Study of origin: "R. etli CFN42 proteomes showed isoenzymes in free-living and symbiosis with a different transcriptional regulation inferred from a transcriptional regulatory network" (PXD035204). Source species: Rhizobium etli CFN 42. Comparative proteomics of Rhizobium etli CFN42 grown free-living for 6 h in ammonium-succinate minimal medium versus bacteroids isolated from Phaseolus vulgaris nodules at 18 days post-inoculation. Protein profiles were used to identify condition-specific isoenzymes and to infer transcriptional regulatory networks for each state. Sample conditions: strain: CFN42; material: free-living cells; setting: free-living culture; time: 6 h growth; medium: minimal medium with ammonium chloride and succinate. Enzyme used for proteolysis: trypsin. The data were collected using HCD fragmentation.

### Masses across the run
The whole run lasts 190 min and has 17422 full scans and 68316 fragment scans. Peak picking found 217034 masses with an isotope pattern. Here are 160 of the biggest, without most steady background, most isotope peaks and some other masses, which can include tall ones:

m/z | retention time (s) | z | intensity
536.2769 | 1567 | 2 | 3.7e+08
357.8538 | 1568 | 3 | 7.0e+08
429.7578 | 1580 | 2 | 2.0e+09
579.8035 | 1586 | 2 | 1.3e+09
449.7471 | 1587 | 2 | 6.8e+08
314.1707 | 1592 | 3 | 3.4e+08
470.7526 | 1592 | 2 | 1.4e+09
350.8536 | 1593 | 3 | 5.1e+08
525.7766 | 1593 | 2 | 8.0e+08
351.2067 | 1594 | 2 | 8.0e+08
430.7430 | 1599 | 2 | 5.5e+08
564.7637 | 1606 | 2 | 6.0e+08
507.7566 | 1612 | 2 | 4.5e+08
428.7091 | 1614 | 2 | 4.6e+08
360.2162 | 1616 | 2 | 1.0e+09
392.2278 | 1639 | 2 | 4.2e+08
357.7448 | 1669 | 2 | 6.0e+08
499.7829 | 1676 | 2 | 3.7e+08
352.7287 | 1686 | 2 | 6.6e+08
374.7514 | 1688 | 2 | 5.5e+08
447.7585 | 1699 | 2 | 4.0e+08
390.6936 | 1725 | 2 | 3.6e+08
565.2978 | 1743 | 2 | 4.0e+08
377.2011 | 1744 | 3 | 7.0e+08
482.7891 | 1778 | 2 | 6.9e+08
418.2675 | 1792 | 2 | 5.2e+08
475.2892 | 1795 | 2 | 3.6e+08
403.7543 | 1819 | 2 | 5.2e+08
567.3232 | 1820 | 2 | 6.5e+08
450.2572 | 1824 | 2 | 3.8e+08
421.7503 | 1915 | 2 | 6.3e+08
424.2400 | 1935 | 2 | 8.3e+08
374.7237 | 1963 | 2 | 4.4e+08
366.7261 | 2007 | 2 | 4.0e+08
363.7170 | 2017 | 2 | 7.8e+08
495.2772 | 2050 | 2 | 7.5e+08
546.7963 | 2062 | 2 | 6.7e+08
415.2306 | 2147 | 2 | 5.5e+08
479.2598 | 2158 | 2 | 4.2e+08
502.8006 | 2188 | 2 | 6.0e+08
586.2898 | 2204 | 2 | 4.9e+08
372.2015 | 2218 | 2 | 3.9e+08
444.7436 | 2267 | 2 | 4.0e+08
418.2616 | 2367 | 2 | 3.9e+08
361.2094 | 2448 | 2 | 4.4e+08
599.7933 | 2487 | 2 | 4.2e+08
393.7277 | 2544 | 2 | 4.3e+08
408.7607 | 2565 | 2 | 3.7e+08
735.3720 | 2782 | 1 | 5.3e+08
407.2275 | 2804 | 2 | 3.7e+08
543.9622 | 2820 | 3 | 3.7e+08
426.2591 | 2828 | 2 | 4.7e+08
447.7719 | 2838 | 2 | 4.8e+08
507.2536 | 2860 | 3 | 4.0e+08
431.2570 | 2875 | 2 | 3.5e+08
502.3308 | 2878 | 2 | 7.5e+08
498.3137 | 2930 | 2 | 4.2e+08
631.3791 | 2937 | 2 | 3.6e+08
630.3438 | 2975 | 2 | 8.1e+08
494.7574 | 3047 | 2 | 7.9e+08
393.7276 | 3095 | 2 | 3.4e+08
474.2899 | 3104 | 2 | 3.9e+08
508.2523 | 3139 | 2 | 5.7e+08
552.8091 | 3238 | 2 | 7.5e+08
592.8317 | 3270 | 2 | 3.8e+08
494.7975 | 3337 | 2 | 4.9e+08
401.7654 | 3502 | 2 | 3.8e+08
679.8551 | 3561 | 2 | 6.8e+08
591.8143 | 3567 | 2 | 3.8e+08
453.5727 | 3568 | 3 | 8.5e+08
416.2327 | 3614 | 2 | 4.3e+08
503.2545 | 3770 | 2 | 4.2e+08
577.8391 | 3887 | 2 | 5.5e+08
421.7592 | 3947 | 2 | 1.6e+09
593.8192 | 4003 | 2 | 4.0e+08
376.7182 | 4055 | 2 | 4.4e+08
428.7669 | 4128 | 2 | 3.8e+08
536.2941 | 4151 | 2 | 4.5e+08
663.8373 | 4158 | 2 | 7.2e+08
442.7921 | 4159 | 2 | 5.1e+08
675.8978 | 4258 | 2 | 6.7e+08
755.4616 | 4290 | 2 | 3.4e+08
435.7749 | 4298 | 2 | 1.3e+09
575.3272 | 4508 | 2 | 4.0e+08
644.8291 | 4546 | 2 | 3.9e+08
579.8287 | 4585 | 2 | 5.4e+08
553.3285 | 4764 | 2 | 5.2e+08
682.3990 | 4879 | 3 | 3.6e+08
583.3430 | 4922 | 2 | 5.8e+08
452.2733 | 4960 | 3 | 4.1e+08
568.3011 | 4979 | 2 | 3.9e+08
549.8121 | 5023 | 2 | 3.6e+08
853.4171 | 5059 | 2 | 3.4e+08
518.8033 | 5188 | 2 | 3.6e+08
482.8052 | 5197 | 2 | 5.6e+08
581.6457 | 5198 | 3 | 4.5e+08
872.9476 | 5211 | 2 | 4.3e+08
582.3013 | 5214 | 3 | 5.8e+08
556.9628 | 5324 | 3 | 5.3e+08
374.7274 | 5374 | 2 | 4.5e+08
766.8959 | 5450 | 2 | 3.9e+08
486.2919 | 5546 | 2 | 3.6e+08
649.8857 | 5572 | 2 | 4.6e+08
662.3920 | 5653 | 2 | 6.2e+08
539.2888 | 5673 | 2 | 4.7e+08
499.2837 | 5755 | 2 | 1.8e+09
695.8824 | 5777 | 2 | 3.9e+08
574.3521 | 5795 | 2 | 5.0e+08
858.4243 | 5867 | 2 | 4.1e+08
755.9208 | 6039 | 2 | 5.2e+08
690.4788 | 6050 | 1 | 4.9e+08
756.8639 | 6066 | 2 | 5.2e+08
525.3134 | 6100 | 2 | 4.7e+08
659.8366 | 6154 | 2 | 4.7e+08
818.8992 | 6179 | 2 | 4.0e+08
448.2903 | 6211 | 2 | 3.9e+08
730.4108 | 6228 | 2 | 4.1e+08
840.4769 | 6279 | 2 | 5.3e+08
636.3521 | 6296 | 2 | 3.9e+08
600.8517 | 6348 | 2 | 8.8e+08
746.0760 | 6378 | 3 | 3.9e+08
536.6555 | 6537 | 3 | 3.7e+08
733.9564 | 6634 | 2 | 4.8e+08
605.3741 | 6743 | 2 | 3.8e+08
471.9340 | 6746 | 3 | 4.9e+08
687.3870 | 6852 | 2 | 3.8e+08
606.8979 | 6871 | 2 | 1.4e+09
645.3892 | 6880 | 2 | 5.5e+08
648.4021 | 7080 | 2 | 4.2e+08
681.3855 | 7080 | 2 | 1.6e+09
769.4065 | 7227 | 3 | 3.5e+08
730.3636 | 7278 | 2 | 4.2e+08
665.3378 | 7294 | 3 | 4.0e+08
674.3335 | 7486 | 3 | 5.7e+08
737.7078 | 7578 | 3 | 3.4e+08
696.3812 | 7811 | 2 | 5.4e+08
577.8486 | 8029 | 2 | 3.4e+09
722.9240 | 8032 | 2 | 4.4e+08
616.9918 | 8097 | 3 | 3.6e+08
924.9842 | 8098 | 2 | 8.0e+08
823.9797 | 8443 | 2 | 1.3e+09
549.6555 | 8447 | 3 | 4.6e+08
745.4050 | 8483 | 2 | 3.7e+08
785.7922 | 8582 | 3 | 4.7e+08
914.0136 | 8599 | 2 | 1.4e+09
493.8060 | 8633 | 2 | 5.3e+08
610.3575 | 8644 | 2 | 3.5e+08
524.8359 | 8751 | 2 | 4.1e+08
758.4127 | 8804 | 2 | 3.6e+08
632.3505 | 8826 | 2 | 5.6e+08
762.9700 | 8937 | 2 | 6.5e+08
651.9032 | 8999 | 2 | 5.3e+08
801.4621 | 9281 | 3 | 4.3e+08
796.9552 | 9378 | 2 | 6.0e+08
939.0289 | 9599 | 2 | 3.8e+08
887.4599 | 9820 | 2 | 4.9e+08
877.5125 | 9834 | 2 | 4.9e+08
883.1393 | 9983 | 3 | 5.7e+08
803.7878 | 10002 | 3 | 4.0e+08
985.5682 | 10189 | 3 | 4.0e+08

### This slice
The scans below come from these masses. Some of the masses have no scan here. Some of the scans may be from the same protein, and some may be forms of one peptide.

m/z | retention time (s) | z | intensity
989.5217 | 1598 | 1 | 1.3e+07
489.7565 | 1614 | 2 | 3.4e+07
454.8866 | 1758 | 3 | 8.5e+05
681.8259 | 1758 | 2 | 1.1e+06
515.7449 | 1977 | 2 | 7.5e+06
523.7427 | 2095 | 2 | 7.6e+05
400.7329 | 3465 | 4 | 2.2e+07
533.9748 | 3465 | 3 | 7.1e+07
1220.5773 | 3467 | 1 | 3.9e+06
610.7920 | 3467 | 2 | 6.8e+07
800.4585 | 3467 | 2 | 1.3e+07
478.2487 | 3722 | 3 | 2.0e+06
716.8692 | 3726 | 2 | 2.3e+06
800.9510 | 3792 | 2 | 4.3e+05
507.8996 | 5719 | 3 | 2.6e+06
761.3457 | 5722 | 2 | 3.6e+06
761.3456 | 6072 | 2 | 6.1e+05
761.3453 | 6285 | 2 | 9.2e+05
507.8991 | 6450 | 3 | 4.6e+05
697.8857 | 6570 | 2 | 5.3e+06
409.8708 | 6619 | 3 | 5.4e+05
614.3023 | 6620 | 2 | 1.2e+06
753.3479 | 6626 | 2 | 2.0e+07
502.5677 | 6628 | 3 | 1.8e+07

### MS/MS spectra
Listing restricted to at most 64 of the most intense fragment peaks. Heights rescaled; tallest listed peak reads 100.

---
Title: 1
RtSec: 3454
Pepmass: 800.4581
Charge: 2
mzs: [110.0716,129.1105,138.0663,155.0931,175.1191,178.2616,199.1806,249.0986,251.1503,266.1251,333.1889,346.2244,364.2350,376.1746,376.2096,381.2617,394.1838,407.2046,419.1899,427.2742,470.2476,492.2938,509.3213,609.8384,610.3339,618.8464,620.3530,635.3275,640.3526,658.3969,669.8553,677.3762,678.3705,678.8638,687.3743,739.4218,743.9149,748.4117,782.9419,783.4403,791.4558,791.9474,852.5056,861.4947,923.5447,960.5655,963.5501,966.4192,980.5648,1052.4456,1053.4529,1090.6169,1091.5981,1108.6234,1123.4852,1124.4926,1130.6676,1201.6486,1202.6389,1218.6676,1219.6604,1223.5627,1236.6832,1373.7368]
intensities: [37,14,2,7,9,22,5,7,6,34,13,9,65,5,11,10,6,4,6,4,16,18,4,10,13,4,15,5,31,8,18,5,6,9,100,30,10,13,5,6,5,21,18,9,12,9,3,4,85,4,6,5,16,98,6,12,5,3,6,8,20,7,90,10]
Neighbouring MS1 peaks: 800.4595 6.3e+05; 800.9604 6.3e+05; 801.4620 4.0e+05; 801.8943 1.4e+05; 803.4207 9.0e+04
Leading candidate: LLHQQGAIVGLHGTR (confident, 99%)
From: 3-oxoacyl-[acyl-carrier-protein] reductase (fabG2, Q2KA90)
Peak annotations: y1 (175.12); y3 (333.19); y4 (470.25); y6 (640.35); y7 (739.42); y8 (852.51); y9 (923.54); y10 (980.56); y11 (1108.62); y12 (1236.68); y12++ (618.85); y13 (1373.74); y13++ (687.37); y14++ (743.91); b3 (364.24); b4 (492.29); b5 (620.35); b6 (677.38); b7 (748.41); b8 (861.49); b9 (960.57); b11 (1130.67); y11-H2O (1090.62); y11-NH3 (1091.60); y12-H2O (1218.67); y12-NH3 (1219.66); y12-H2O++ (609.84); y12-NH3++ (610.33); y13-H2O++ (678.37); y13-NH3++ (678.86); b3-H2O (346.22); a2 (199.18); parent-H2O++ (791.46); parent-NH3++ (791.95); int LH (251.15); int HQ (266.13); int HQQ (394.18); imm. H (110.07)

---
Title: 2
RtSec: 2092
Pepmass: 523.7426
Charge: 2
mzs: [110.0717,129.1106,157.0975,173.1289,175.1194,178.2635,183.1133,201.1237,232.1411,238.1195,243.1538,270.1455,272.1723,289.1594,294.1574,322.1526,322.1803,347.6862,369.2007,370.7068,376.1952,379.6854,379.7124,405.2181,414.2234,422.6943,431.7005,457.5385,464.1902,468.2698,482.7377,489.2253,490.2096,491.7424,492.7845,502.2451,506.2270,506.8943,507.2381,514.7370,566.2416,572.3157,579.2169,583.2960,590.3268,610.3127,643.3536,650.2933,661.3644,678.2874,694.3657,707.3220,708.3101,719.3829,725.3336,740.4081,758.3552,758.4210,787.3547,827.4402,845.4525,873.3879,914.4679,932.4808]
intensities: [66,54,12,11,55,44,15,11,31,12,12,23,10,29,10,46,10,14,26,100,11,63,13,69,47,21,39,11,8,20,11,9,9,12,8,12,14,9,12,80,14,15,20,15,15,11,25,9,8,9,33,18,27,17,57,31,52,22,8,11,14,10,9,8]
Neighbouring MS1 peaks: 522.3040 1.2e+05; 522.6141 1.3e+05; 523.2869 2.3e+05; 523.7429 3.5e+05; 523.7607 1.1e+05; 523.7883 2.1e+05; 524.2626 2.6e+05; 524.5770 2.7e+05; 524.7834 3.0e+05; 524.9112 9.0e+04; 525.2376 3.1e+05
Leading candidate: ELTHPM(+15.99)M(+15.99)R (leaning, 80%)
From: 3-oxoacyl-[acyl-carrier-protein] reductase (fabG2, Q2KA90), if the peptide is right
Peak annotations: y1 (175.12); y2 (322.15); y4 (566.24); b6 (725.33); y4-CH4SO (502.25); b6-H2O (707.32); parent-CH4SO++ (491.74); parent-H2O++ (514.74); imm. H (110.07)
Likely co-fragmented peptide: LSSPATLNSR (2+), giving b2 (201.12); y3 (376.20); y5 (590.33); y6 (661.36); y7 (758.42); y8 (845.45); y9 (932.48)

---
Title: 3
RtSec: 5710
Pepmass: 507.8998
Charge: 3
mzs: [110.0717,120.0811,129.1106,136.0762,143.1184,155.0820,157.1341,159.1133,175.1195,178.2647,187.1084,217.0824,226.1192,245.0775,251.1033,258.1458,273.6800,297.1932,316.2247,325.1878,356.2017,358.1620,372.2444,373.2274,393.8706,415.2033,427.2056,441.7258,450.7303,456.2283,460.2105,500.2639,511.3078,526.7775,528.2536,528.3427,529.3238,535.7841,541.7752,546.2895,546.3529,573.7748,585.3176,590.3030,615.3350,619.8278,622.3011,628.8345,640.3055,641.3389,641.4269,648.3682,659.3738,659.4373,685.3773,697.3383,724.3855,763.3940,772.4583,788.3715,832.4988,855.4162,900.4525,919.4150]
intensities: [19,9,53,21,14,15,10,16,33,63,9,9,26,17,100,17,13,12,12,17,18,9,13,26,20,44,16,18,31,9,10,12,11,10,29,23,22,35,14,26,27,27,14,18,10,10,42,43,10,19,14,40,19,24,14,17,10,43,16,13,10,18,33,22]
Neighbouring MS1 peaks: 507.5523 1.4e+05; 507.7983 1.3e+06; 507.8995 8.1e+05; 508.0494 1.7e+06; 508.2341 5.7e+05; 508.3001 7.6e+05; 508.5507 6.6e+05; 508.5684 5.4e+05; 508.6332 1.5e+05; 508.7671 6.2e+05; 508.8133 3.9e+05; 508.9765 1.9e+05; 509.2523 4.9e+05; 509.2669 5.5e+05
Leading candidate: DYPGAVMM(+15.99)ITHDR (fairly confident, 95%)
From: Energy-dependent translational throttle protein EttA (ettA, Q2K695)
Peak annotations: y1 (175.12); y3 (427.21); y4 (528.25); y5 (641.34); y6 (788.37); y7 (919.42); y7++ (460.21); y10++ (573.77); y11++ (622.30); y11+++ (415.20); y7-CH4SO (855.42); y10-CH4SO++ (541.78); y11-CH4SO++ (590.30); a2 (251.10); int PGA (226.12); int PGAV (325.19); int PGAVM (456.23); imm. H (110.07); imm. Y (136.08)

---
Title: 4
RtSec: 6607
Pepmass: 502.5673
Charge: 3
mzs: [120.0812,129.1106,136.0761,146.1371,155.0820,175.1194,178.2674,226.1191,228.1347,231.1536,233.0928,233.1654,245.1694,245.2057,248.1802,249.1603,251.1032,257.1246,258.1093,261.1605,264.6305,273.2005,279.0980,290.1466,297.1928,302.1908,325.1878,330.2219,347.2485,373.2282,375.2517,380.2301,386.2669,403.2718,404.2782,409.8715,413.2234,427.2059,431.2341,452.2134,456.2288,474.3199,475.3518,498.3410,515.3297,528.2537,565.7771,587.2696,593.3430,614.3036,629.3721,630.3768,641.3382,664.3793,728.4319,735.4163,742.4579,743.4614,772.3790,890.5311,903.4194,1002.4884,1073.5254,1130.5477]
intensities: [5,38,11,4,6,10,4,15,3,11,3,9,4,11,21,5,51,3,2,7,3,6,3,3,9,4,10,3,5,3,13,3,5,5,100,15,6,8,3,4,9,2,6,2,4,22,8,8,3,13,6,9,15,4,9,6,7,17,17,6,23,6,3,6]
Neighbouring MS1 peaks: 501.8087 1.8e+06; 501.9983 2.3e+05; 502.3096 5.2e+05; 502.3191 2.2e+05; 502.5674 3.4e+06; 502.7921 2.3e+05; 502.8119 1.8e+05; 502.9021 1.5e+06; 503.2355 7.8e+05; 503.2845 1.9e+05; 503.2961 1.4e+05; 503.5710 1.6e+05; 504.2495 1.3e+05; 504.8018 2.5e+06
Relative to scan 3, the neutral mass is about 16.00 Da lighter. Recurring here: that scan's y1, y3, y4 and y5. Shifted by that mass, divided by the ion's charge: that scan's y6 to 772.38, y7 to 903.42, y7++ to 452.21, y10++ to 565.78, y11++ to 614.30.
Leading candidate: DYPGAVMMITHDR (confident, 99%)
From: Energy-dependent translational throttle protein EttA (ettA, Q2K695)
Peak annotations: y1 (175.12); y2 (290.15); y3 (427.21); y4 (528.25); y4++ (264.63); y5 (641.34); y6 (772.38); y7 (903.42); y7++ (452.21); y8 (1002.49); y9 (1073.53); y10 (1130.55); y10++ (565.78); y11++ (614.30); y11+++ (409.87); b2 (279.10); a2 (251.10); int PGA (226.12); int GAV (228.13); int PGAV (325.19); int PGAVM (456.23); int PGAVMM (587.27); imm. Y (136.08)

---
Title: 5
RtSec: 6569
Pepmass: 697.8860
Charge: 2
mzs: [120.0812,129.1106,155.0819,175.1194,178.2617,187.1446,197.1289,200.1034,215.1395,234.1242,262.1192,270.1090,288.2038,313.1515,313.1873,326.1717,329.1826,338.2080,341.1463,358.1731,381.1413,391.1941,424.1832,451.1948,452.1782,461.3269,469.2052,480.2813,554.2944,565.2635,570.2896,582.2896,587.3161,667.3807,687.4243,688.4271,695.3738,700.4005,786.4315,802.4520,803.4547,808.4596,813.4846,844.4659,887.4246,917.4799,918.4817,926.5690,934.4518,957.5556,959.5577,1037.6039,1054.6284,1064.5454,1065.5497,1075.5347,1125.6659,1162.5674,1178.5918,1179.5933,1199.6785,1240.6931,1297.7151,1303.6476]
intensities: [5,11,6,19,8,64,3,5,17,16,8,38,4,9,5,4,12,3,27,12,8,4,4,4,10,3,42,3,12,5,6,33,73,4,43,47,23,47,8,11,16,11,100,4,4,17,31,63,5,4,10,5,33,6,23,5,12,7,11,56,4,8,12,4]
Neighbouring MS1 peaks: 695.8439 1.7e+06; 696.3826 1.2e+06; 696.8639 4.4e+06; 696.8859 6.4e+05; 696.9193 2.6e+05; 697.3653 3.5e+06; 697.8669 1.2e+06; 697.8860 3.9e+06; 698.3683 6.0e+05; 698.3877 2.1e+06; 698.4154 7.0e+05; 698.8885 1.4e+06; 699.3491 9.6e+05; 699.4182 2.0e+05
Leading candidate: PGDAQIIIPVSER (confident, 99%)
From: Energy-dependent translational throttle protein EttA (ettA, Q2K695)
Peak annotations: y1 (175.12); y3 (391.19); y5 (587.32); y6 (700.40); y7 (813.48); y8 (926.57); y9 (1054.63); y10 (1125.67); y11 (1240.69); y12 (1297.72); b2 (155.08); b3 (270.11); b4 (341.15); b5 (469.21); b6 (582.29); b7 (695.37); b8 (808.46); y5-NH3 (570.29); y9-NH3 (1037.60); b5-H2O (451.19); b5-NH3 (452.18); b6-NH3 (565.26); a4 (313.15); a6 (554.29); a7 (667.38); int PV (197.13); int AQ (200.10); int AQI (313.19)

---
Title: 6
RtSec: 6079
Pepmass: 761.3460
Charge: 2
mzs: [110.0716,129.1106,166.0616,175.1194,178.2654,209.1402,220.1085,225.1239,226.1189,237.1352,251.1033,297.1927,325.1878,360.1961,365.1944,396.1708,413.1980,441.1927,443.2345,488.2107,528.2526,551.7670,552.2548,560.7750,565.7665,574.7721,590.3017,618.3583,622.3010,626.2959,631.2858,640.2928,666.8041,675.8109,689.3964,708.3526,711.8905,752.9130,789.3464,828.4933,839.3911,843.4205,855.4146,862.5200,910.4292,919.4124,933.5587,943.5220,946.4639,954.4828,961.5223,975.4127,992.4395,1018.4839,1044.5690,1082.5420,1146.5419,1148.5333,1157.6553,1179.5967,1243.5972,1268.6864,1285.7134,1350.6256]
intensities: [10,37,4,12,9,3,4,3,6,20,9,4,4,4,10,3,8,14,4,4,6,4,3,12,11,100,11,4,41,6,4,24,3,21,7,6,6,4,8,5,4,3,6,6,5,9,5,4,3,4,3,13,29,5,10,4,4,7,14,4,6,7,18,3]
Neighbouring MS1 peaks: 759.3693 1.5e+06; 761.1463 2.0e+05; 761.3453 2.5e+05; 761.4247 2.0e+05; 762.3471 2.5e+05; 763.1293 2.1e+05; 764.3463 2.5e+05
The same neutral mass as scan 3, at another charge, but 6 min later. A modification may sit on another residue here, which would move the fragments between the two sites. Shared peaks include scan 3's y1, y4, y7 and y11++.
Leading candidate: DYPGAVM(+15.99)MITHDR (tentative, 50%); alternatively DYPGAVMM(+15.99)ITHDR (tentative, 45%)
From: Energy-dependent translational throttle protein EttA (ettA, Q2K695)
Peak annotations for the leading candidate: y1 (175.12); y4 (528.25); y7 (919.41); y8 (1018.48); y10 (1146.54); y11 (1243.60); y11++ (622.30); y7-CH4SO (855.41); y8-CH4SO (954.48); y10-CH4SO (1082.54); y11-CH4SO (1179.60); y11-CH4SO++ (590.30); a2 (251.10); imm. H (110.07)

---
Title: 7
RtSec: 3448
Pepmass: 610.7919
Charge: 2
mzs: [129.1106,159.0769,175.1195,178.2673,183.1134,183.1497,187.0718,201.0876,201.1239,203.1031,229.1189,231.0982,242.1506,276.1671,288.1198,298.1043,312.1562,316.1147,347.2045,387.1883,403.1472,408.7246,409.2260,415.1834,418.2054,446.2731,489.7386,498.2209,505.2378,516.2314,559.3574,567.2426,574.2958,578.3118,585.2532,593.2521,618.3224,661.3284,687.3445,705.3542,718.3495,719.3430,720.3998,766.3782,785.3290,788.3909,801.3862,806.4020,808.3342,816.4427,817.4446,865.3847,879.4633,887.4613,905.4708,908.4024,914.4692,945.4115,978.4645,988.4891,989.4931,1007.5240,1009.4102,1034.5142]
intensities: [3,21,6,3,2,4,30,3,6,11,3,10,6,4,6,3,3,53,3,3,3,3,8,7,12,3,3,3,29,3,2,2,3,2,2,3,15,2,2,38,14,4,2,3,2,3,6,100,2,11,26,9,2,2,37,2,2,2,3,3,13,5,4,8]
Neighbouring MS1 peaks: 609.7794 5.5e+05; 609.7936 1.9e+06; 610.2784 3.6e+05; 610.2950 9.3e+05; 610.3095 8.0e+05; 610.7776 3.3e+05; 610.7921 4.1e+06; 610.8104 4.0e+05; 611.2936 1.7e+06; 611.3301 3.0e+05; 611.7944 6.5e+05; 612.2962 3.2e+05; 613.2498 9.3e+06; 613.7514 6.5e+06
Leading candidate: DAEVTSLSGGER (confident, 99%)
From: Energy-dependent translational throttle protein EttA (ettA, Q2K695)
Peak annotations: y1 (175.12); y4 (418.21); y5 (505.24); y6 (618.32); y7 (705.35); y8 (806.40); y9 (905.47); y10 (1034.51); b2 (187.07); b3 (316.11); b4 (415.18); b5 (516.23); y7-H2O (687.34); y8-H2O (788.39); y9-H2O (887.46); b3-H2O (298.10); b5-H2O (498.22); b6-H2O (585.25); a2 (159.08); a3 (288.12); a4 (387.19); int VT-H2O (183.11); int AE (201.09); int VT (201.12); int EV (229.12)
Likely co-fragmented peptide: TEGDPC(+57.02)IVTAR (2+), giving b2 (231.10); y3 (347.20); b4 (403.15); y4 (446.27); y5 (559.36); y7 (816.44); y9 (988.49)

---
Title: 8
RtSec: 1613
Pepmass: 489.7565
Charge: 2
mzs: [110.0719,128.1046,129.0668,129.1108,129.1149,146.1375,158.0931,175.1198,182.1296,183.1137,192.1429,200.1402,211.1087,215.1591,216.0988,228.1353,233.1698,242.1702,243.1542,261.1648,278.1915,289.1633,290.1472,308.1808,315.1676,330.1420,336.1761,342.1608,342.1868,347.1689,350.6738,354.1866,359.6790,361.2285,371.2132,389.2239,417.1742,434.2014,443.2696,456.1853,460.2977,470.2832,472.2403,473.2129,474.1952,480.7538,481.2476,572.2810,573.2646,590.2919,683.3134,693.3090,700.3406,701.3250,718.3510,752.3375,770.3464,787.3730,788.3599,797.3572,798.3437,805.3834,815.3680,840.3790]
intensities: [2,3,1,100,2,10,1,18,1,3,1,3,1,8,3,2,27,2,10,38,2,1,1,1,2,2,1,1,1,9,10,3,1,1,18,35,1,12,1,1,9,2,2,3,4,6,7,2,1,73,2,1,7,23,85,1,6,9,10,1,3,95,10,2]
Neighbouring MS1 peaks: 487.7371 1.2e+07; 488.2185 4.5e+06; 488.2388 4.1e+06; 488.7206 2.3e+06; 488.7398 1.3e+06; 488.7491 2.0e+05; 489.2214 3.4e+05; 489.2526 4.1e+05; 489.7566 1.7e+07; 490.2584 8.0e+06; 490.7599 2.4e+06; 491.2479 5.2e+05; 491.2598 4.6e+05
Leading candidate: not identified

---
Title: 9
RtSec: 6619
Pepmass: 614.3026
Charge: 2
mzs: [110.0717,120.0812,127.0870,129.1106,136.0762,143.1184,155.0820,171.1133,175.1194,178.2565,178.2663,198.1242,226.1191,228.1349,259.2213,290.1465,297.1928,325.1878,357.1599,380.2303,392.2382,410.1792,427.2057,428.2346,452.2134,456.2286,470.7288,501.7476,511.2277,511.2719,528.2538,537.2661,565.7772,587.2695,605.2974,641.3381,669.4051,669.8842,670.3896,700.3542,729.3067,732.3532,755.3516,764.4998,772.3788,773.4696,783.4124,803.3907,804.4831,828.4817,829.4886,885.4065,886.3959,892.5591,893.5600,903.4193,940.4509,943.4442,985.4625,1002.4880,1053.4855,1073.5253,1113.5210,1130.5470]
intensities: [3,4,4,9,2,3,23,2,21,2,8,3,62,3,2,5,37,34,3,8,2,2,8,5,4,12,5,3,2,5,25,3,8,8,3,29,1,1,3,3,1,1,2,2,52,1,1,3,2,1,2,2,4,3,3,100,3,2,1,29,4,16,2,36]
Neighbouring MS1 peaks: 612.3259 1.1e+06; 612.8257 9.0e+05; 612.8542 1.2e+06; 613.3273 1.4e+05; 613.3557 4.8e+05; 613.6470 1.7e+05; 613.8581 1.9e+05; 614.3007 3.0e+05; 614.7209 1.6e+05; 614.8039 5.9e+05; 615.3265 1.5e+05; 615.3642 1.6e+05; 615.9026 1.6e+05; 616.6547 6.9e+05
Against scan 4, this peptide measures about 278.09 Da lighter. The peaks in common include scan 4's y5, y6, y7, y7++, y8, y9, y10 and y10++.
Leading candidate: PGAVMMITHDR (confident, 99%)
From: Energy-dependent translational throttle protein EttA (ettA, Q2K695)
Peak annotations: y1 (175.12); y2 (290.15); y3 (427.21); y4 (528.25); y5 (641.34); y6 (772.38); y7 (903.42); y7++ (452.21); y8 (1002.49); y8++ (501.75); y9 (1073.53); y9++ (537.27); y10 (1130.55); y10++ (565.78); b2 (155.08); b3 (226.12); b4 (325.19); b5 (456.23); b6 (587.27); b7 (700.35); b10 (1053.49); y3-NH3 (410.18); y4-NH3 (511.23); y6-NH3 (755.35); y7-H2O (885.41); y7-NH3 (886.40); y8-NH3 (985.46); y10-NH3 (1113.52); a2 (127.09); a3 (198.12); a4 (297.19); a5 (428.23); parent-H2O++ (605.30); int AV-CO (143.12); int AV (171.11); int GAV (228.13); imm. H (110.07)

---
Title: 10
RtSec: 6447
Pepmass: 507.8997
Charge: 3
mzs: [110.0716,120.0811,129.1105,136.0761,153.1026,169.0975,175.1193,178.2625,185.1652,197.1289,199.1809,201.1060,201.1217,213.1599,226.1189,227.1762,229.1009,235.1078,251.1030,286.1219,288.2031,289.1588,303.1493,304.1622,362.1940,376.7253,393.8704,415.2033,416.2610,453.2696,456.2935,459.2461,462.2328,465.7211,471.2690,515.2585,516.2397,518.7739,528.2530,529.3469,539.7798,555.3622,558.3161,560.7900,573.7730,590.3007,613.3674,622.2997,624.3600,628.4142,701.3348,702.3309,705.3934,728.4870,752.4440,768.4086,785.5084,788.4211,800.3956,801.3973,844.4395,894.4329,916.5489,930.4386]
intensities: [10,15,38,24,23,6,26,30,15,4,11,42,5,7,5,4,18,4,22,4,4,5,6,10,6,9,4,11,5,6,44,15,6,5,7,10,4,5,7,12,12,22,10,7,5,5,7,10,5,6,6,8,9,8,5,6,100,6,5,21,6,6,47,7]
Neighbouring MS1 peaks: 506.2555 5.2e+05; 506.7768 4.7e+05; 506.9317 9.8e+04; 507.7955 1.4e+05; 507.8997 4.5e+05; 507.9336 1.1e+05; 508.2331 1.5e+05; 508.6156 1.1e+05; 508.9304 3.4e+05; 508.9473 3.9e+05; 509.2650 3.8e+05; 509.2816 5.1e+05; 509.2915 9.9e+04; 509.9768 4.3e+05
Same precursor as scan 3, but 12 min later. The peaks in common include that scan's y1, y4, y10++, y11++ and y11+++.
Leading candidate: DYPGAVMM(+15.99)ITHDR (tentative, 55%); alternatively DYPGAVM(+15.99)MITHDR (doubtful, 35%)
From: Energy-dependent translational throttle protein EttA (ettA, Q2K695)
Peak annotations for the leading candidate: y1 (175.12); y4 (528.25); y10++ (573.77); y11++ (622.30); y11+++ (415.20); y11-CH4SO++ (590.30); b9-CH4SO (930.44); a2 (251.10); imm. H (110.07); imm. Y (136.08)

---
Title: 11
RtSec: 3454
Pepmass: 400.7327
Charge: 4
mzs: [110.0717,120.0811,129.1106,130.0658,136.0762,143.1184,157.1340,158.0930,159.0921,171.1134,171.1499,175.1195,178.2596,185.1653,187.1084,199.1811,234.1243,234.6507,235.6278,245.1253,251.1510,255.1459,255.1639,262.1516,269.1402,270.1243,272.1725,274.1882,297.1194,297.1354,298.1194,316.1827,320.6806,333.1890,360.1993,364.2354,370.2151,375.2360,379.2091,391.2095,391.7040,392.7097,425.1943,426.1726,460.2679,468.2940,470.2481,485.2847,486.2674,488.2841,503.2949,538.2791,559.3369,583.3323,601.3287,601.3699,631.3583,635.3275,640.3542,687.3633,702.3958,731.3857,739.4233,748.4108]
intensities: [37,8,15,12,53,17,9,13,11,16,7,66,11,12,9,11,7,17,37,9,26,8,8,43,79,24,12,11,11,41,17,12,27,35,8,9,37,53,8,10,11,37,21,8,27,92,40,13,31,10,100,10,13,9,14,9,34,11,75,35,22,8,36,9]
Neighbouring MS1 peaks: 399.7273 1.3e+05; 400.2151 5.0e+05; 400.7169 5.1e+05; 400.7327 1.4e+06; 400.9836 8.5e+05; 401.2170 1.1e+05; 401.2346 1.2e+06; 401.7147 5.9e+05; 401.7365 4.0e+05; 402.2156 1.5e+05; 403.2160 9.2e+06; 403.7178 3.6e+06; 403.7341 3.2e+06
Same neutral mass as scan 1, at another charge and at about the same time. The peaks in common include that scan's b3, b7, y1, y3, y4, y6 and y7.
Leading candidate: LLHQQGAIVGLHGTR (confident, 99%)
From: 3-oxoacyl-[acyl-carrier-protein] reductase (fabG2, Q2KA90)
Peak annotations: y1 (175.12); y3 (333.19); y4 (470.25); y4++ (235.63); y5 (583.33); y6 (640.35); y6++ (320.68); y7 (739.42); y7++ (370.22); b3 (364.24); b7 (748.41); y1-NH3 (158.09); b7-NH3 (731.39); a2 (199.18); int LHQ (379.21); imm. H (110.07)

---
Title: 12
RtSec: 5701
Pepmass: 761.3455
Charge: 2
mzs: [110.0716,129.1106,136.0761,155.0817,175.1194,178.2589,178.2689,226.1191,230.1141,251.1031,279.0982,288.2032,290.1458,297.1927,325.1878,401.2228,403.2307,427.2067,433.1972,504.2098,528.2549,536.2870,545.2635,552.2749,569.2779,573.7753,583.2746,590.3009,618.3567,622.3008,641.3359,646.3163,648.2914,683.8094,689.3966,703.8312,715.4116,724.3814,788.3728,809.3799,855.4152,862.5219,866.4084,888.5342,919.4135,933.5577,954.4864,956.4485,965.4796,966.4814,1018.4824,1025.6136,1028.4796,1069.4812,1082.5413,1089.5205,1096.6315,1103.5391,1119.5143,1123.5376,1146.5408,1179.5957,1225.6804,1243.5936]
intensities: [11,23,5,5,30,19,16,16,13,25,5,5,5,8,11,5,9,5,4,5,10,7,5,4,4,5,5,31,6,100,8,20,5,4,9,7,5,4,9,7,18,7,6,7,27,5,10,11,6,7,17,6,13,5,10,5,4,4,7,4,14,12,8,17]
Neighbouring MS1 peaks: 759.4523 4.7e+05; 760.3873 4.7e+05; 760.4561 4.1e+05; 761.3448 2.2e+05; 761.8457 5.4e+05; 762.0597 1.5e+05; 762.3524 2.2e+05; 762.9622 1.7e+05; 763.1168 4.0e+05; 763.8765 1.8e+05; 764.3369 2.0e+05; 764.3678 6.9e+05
The same neutral mass as scan 3, in a different charge state and at about the same time. The peaks in common include that scan's y1, y3, y4, y5, y6, y7, y10++ and y11++.
Leading candidate: DYPGAVMM(+15.99)ITHDR (fairly confident, 95%)
From: Energy-dependent translational throttle protein EttA (ettA, Q2K695)
Peak annotations: y1 (175.12); y2 (290.15); y3 (427.21); y4 (528.25); y5 (641.34); y6 (788.37); y7 (919.41); y8 (1018.48); y9 (1089.52); y9++ (545.26); y10 (1146.54); y10++ (573.78); y11 (1243.59); y11++ (622.30); y12++ (703.83); b2 (279.10); b5 (504.21); y7-CH4SO (855.42); y8-CH4SO (954.49); y10-CH4SO (1082.54); y11-CH4SO (1179.60); y11-CH4SO++ (590.30); a2 (251.10); int PG (155.08); int PGA (226.12); int PGAV (325.19); imm. H (110.07); imm. Y (136.08)

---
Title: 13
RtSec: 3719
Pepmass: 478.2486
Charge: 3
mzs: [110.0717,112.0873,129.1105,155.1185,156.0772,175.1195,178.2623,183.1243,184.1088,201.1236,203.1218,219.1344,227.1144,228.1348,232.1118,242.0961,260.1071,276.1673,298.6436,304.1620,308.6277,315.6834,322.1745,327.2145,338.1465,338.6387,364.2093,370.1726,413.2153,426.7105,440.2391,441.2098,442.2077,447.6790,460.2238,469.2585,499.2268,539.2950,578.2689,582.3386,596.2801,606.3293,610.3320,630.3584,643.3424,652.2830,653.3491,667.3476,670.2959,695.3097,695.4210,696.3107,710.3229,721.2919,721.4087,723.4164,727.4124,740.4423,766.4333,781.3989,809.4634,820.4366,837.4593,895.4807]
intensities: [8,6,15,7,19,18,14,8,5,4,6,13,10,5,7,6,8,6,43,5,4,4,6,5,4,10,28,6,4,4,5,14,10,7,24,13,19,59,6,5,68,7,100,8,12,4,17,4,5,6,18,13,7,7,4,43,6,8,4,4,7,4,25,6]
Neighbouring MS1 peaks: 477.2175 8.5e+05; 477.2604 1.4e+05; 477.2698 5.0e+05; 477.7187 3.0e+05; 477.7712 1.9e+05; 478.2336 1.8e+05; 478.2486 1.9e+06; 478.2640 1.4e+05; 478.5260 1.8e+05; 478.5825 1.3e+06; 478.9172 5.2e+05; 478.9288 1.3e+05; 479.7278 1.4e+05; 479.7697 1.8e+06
Leading candidate: RLGPDALNPGSQAH (confident, 99%)
From: Energy-dependent translational throttle protein EttA (ettA, Q2K695)
Peak annotations: y1 (156.08); y2 (227.11); y4 (442.21); y5 (499.23); y6 (596.28); y6++ (298.64); y7 (710.32); b3 (327.21); b5 (539.30); b6 (610.33); b7 (723.42); b8 (837.46); y3-NH3 (338.15); y6-H2O (578.27); b8-NH3 (820.44); a6 (582.34); a7 (695.42); a8 (809.46); int LN (228.13); int PGSQ (370.17); int PGSQA (441.21); imm. H (110.07); imm. R-NH3 (112.09)

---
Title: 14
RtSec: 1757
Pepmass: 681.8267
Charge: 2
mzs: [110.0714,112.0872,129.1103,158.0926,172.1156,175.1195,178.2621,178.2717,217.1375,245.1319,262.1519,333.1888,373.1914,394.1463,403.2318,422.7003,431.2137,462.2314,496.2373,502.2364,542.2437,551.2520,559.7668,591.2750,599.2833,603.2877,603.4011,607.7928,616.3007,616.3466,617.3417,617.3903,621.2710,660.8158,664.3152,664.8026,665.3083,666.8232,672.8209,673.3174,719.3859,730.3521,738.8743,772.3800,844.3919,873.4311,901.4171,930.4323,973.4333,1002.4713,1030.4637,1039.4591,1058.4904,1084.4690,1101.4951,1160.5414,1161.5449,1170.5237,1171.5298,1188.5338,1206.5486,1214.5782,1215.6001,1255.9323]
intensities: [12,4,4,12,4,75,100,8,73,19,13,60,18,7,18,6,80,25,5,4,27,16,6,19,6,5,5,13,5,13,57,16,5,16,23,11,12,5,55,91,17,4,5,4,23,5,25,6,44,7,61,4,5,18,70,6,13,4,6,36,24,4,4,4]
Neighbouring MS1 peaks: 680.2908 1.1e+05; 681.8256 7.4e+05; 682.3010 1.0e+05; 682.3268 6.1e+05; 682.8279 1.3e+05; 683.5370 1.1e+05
Leading candidate: MLQENREEASR (confident, 99%)
From: Energy-dependent translational throttle protein EttA (ettA, Q2K695)
Peak annotations: y1 (175.12); y2 (262.15); y3 (333.19); y4 (462.23); y5 (591.28); y7++ (431.21); y9++ (559.77); y10++ (616.30); b2 (245.13); b3 (373.19); b4 (502.24); b6 (772.38); b7 (901.42); b8 (1030.46); b9 (1101.50); b9++ (551.25); b10 (1188.53); y1-NH3 (158.09); y6-NH3 (730.35); y7-NH3 (844.39); y7-NH3++ (422.70); y8-NH3 (973.43); y10-NH3 (1214.58); y10-NH3++ (607.79); b9-NH3 (1084.47); b9-H2O++ (542.24); b10-H2O (1170.52); a2 (217.14); a7 (873.43); a8 (1002.47); a10 (1160.54); parent-H2O++ (672.82); parent-NH3++ (673.32); imm. R-NH3 (112.09); b10-H2O isotope (1171.53)

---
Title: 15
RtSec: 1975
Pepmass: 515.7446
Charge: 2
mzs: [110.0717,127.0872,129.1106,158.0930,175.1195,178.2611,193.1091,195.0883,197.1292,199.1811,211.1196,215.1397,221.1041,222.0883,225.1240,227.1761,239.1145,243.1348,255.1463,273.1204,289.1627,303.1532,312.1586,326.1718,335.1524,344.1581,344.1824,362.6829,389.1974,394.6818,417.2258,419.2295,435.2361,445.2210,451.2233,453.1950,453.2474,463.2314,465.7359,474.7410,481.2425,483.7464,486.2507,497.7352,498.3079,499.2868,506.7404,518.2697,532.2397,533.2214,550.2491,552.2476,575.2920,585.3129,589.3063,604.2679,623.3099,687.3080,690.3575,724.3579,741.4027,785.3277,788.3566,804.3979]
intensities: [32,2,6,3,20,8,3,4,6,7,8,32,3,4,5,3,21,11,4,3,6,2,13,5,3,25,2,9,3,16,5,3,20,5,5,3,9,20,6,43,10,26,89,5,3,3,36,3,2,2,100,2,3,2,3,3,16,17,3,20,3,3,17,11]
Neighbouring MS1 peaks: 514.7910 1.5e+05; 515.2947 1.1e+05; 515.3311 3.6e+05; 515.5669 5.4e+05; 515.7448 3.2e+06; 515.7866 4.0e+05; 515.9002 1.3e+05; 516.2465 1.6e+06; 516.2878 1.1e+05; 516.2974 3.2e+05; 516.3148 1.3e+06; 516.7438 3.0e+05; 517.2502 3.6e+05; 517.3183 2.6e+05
Leading candidate: ELTHPMM(+15.99)R (leaning, 65%); alternatively ELTHPM(+15.99)MR (doubtful, 35%)
From: 3-oxoacyl-[acyl-carrier-protein] reductase (fabG2, Q2KA90)
Peak annotations for the leading candidate: y1 (175.12); y3 (453.20); y4 (550.25); y5 (687.31); y5++ (344.16); y6 (788.36); y6++ (394.68); y7++ (451.22); b2 (243.13); b3 (344.18); b4 (481.24); y1-NH3 (158.09); y3-CH4SO (389.20); y4-CH4SO (486.25); y4-H2O (532.24); y4-NH3 (533.22); y5-CH4SO (623.31); y5-CH4SO++ (312.16); y6-CH4SO (724.36); y6-CH4SO++ (362.68); b2-H2O (225.12); b3-H2O (326.17); b4-H2O (463.23); a2 (215.14); a4 (453.25); parent-CH4SO++ (483.75); parent-H2O++ (506.74); int TH-CO (211.12); int TH-H2O (221.10); int TH (239.11); imm. H (110.07)

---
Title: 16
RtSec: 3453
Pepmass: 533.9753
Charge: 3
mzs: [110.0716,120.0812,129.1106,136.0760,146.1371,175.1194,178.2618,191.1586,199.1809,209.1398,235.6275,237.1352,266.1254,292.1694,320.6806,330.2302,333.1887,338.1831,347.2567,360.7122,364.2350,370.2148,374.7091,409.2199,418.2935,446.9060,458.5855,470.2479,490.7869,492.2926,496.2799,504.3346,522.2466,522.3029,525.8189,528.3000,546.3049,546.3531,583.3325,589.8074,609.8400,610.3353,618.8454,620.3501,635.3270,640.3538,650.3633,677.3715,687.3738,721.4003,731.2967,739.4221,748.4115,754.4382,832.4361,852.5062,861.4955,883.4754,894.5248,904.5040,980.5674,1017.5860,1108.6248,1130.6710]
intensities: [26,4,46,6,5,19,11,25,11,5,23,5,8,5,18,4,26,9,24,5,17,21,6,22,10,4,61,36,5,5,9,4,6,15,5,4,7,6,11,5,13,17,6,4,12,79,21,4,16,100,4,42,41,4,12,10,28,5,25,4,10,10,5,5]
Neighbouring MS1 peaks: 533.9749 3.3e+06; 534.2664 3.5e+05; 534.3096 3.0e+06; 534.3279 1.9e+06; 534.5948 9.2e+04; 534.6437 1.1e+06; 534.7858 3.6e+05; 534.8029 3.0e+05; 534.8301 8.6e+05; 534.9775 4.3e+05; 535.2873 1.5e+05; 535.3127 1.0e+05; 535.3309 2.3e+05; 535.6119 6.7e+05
Same neutral mass as scan 11, at another charge and at about the same time. The peaks in common include that scan's y3, y4, y4++, y5, y6, y6++, y7 and y7++.
Leading candidate: LLHQQGAIVGLHGTR (confident, 99%)
From: 3-oxoacyl-[acyl-carrier-protein] reductase (fabG2, Q2KA90)
Peak annotations: y1 (175.12); y3 (333.19); y4 (470.25); y4++ (235.63); y5 (583.33); y5++ (292.17); y6 (640.35); y6++ (320.68); y7 (739.42); y7++ (370.21); y8 (852.51); y10 (980.57); y10++ (490.79); y11 (1108.62); y12++ (618.85); y13++ (687.37); y13+++ (458.59); y14+++ (496.28); b3 (364.24); b4 (492.29); b5 (620.35); b6 (677.37); b7 (748.41); b7++ (374.71); b8 (861.50); b10 (1017.59); b11 (1130.67); y11-NH3++ (546.30); y12-H2O++ (609.84); y12-NH3++ (610.34); a2 (199.18); parent-NH3+++ (528.30); int HQ (266.13); int LHGT (409.22); imm. H (110.07)

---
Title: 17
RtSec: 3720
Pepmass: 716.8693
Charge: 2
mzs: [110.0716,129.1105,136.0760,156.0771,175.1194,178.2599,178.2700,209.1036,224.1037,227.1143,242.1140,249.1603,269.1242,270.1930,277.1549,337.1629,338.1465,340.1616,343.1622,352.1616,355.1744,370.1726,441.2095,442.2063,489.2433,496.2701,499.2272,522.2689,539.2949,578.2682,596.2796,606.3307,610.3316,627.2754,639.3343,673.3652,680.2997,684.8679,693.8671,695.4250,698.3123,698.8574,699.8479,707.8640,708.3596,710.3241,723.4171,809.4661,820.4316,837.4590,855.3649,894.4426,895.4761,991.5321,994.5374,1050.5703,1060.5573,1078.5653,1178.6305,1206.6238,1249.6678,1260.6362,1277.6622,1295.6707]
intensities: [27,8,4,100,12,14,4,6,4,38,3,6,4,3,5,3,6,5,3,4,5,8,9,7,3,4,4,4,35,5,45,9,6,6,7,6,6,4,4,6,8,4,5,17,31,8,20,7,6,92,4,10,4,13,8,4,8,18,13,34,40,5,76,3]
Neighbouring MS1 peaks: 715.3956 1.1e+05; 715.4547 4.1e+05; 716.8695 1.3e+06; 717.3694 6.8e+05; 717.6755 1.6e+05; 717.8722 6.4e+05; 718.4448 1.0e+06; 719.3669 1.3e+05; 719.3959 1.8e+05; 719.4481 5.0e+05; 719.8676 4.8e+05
The same neutral mass as scan 13, at another charge and at about the same time. The peaks in common include that scan's b7, b8, y1, y2, y4, y5, y6 and y7.
Leading candidate: RLGPDALNPGSQAH (confident, 99%)
From: Energy-dependent translational throttle protein EttA (ettA, Q2K695)
Peak annotations: y1 (156.08); y2 (227.11); y3 (355.17); y4 (442.21); y5 (499.23); y6 (596.28); y7 (710.32); y9 (894.44); b2 (270.19); b5 (539.29); b6 (610.33); b7 (723.42); b8 (837.46); b10 (991.53); b10++ (496.27); b11 (1078.57); b12 (1206.62); b13 (1277.66); b13++ (639.33); y2-H2O (209.10); y3-H2O (337.16); y3-NH3 (338.15); y6-H2O (578.27); b5-NH3 (522.27); b8-NH3 (820.43); b11-H2O (1060.56); b13-NH3 (1260.64); a7 (695.43); a8 (809.47); a11 (1050.57); a12 (1178.63); a13 (1249.67); parent-H2O++ (707.86); parent-NH3++ (708.36); int PGS-H2O (224.10); int PGS (242.11); int NPG (269.12); int PGSQ (370.17); int PGSQA (441.21); imm. H (110.07)

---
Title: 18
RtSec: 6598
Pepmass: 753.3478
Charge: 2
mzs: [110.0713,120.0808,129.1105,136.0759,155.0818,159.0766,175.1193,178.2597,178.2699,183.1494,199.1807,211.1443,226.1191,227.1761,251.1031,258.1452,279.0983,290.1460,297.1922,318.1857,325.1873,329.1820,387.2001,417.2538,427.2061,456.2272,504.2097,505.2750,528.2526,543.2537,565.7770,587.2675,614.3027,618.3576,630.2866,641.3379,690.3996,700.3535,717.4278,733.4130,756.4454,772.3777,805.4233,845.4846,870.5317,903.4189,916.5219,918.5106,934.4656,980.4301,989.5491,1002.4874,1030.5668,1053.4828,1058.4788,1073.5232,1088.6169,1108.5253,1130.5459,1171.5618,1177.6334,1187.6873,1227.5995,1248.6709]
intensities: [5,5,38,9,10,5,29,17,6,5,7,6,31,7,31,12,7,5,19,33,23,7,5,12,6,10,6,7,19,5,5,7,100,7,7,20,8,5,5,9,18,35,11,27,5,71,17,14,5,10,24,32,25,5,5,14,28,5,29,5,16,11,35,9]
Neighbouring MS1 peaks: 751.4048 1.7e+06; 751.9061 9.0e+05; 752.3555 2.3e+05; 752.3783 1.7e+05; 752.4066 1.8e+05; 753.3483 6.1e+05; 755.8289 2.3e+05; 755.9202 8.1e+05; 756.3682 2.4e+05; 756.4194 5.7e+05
Same neutral mass as scan 4, at another charge and at about the same time. Shared peaks include that scan's y5, y6, y7, y8, y9, y10, y10++ and y11++.
Leading candidate: DYPGAVMMITHDR (confident, 99%)
From: Energy-dependent translational throttle protein EttA (ettA, Q2K695)
Peak annotations: y1 (175.12); y2 (290.15); y3 (427.21); y4 (528.25); y5 (641.34); y6 (772.38); y7 (903.42); y8 (1002.49); y9 (1073.52); y10 (1130.55); y10++ (565.78); y11 (1227.60); y11++ (614.30); b2 (279.10); b5 (504.21); a2 (251.10); int PG (155.08); int PGA (226.12); int PGAV (325.19); int PGAVM (456.23); int PGAVMM (587.27); imm. H (110.07); imm. Y (136.08)

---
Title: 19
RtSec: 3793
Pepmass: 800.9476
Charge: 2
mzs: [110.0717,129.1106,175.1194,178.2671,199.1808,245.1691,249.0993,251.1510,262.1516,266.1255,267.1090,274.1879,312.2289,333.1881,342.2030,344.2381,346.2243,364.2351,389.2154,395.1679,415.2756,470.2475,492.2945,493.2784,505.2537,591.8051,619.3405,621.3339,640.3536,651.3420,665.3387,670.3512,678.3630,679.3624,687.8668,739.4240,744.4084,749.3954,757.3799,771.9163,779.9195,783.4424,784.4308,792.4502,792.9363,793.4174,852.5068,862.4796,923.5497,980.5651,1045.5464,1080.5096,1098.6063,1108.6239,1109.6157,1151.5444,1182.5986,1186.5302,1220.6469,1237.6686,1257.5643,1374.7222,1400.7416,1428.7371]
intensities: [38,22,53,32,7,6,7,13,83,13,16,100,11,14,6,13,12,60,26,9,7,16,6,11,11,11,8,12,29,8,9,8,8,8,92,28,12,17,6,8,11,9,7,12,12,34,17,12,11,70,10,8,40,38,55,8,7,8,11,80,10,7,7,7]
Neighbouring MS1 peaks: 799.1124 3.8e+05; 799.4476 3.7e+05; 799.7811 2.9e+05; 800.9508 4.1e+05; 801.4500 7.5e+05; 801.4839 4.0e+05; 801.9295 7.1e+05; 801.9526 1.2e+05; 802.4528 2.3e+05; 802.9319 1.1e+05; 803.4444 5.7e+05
Against scan 16, the neutral mass is about 0.98 Da heavier. Shared peaks include that scan's b4, y1, y3, y4, y6, y7, y8 and y10. Shifted by that mass: that scan's b5 to 621.33, b6 to 678.36, b7 to 749.40, b8 to 862.48, y11 to 1109.62.
Leading candidate: LLHQQ(+0.98)GAIVGLHGTR (tentative, 60%); alternatively LLHQ(+0.98)QGAIVGLHGTR (tentative, 40%)
From: 3-oxoacyl-[acyl-carrier-protein] reductase (fabG2, Q2KA90)
Peak annotations for the leading candidate: y1 (175.12); y3 (333.19); y4 (470.25); y6 (640.35); y7 (739.42); y8 (852.51); y9 (923.55); y10 (980.57); y11 (1109.62); y12 (1237.67); y12++ (619.34); y13 (1374.72); y13++ (687.87); y14++ (744.41); b3 (364.24); b4 (492.29); b5 (621.33); b6 (678.36); b7 (749.40); b8 (862.48); y12-NH3 (1220.65); b3-H2O (346.22); a2 (199.18); int LH (251.15); int HQ (266.13); int HQQ(+0.98) (395.17); imm. H (110.07)

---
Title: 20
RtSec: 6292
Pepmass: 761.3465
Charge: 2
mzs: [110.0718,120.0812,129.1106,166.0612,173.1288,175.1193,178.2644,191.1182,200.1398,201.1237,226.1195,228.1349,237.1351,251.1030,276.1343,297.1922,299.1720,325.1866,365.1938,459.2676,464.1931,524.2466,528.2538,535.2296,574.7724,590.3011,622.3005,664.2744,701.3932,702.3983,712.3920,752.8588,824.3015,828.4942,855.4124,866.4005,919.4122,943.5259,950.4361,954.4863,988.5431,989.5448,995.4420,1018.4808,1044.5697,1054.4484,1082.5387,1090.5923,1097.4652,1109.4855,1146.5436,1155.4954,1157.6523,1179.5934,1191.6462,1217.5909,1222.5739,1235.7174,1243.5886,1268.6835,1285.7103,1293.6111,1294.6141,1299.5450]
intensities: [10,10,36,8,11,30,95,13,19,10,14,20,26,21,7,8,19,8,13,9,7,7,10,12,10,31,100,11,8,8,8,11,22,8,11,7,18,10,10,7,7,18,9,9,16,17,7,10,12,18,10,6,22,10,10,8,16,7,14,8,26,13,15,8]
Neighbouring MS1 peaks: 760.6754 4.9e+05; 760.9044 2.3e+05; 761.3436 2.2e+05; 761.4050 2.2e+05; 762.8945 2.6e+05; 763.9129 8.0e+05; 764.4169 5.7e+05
Same neutral mass as scan 3, at another charge, but 10 min later. A modification may sit on another residue here, which would move the fragments between the two sites. Recurring here: scan 3's y1, y4, y7 and y11++.
Leading candidate: DYPGAVM(+15.99)MITHDR (tentative, 50%); alternatively DYPGAVMM(+15.99)ITHDR (tentative, 50%)
From: Energy-dependent translational throttle protein EttA (ettA, Q2K695)
Peak annotations for the leading candidate: y1 (175.12); y4 (528.25); y7 (919.41); y8 (1018.48); y10 (1146.54); y11 (1243.59); y11++ (622.30); y7-CH4SO (855.41); y8-CH4SO (954.49); y10-CH4SO (1082.54); y11-CH4SO (1179.59); y11-CH4SO++ (590.30); a2 (251.10); int PGA (226.12); int GAV (228.13); int PGAV (325.19); imm. H (110.07)

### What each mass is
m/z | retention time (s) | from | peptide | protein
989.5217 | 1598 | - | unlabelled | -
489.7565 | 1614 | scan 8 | unlabelled | -
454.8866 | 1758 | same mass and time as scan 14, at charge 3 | MLQENREEASR | ettA
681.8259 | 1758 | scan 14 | MLQENREEASR | ettA
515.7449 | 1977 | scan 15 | ELTHPMM(+15.99)R (site uncertain) | fabG2
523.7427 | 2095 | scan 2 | ELTHPM(+15.99)M(+15.99)R (uncertain) | fabG2, if the peptide is right
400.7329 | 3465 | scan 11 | LLHQQGAIVGLHGTR | fabG2
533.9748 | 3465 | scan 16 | LLHQQGAIVGLHGTR | fabG2
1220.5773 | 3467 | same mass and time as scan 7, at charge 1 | DAEVTSLSGGER | ettA
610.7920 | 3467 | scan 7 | DAEVTSLSGGER | ettA
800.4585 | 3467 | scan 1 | LLHQQGAIVGLHGTR | fabG2
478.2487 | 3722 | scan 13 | RLGPDALNPGSQAH | ettA
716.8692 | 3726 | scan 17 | RLGPDALNPGSQAH | ettA
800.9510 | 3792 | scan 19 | LLHQQ(+0.98)GAIVGLHGTR (site uncertain) | fabG2
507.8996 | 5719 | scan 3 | DYPGAVMM(+15.99)ITHDR | ettA
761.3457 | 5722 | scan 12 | DYPGAVMM(+15.99)ITHDR | ettA
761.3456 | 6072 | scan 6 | DYPGAVM(+15.99)MITHDR (site uncertain) | ettA
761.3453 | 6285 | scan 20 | DYPGAVM(+15.99)MITHDR (site uncertain) | ettA
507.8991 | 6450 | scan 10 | DYPGAVMM(+15.99)ITHDR (site uncertain) | ettA
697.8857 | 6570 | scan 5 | PGDAQIIIPVSER | ettA
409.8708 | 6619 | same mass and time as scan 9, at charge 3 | PGAVMMITHDR | ettA
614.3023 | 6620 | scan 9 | PGAVMMITHDR | ettA
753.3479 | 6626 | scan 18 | DYPGAVMMITHDR | ettA
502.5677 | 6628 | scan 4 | DYPGAVMMITHDR | ettA

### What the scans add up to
- Scans 1, 11, 15, 16 and 19: 2 peptides of 3-oxoacyl-[acyl-carrier-protein] reductase (fabG2, Q2KA90). These scans cover residues 25-39 and 121-128 of its 245 residues. Scan 2 may belong here too.
- Scans 3, 4, 5, 6, 7, 9, 10, 12, 13, 14, 17, 18 and 20: 6 peptides of Energy-dependent translational throttle protein EttA (ettA, Q2K695). These scans cover residues 151-162, 201-213, 249-259, 300-312 and 531-544 of its 549 residues.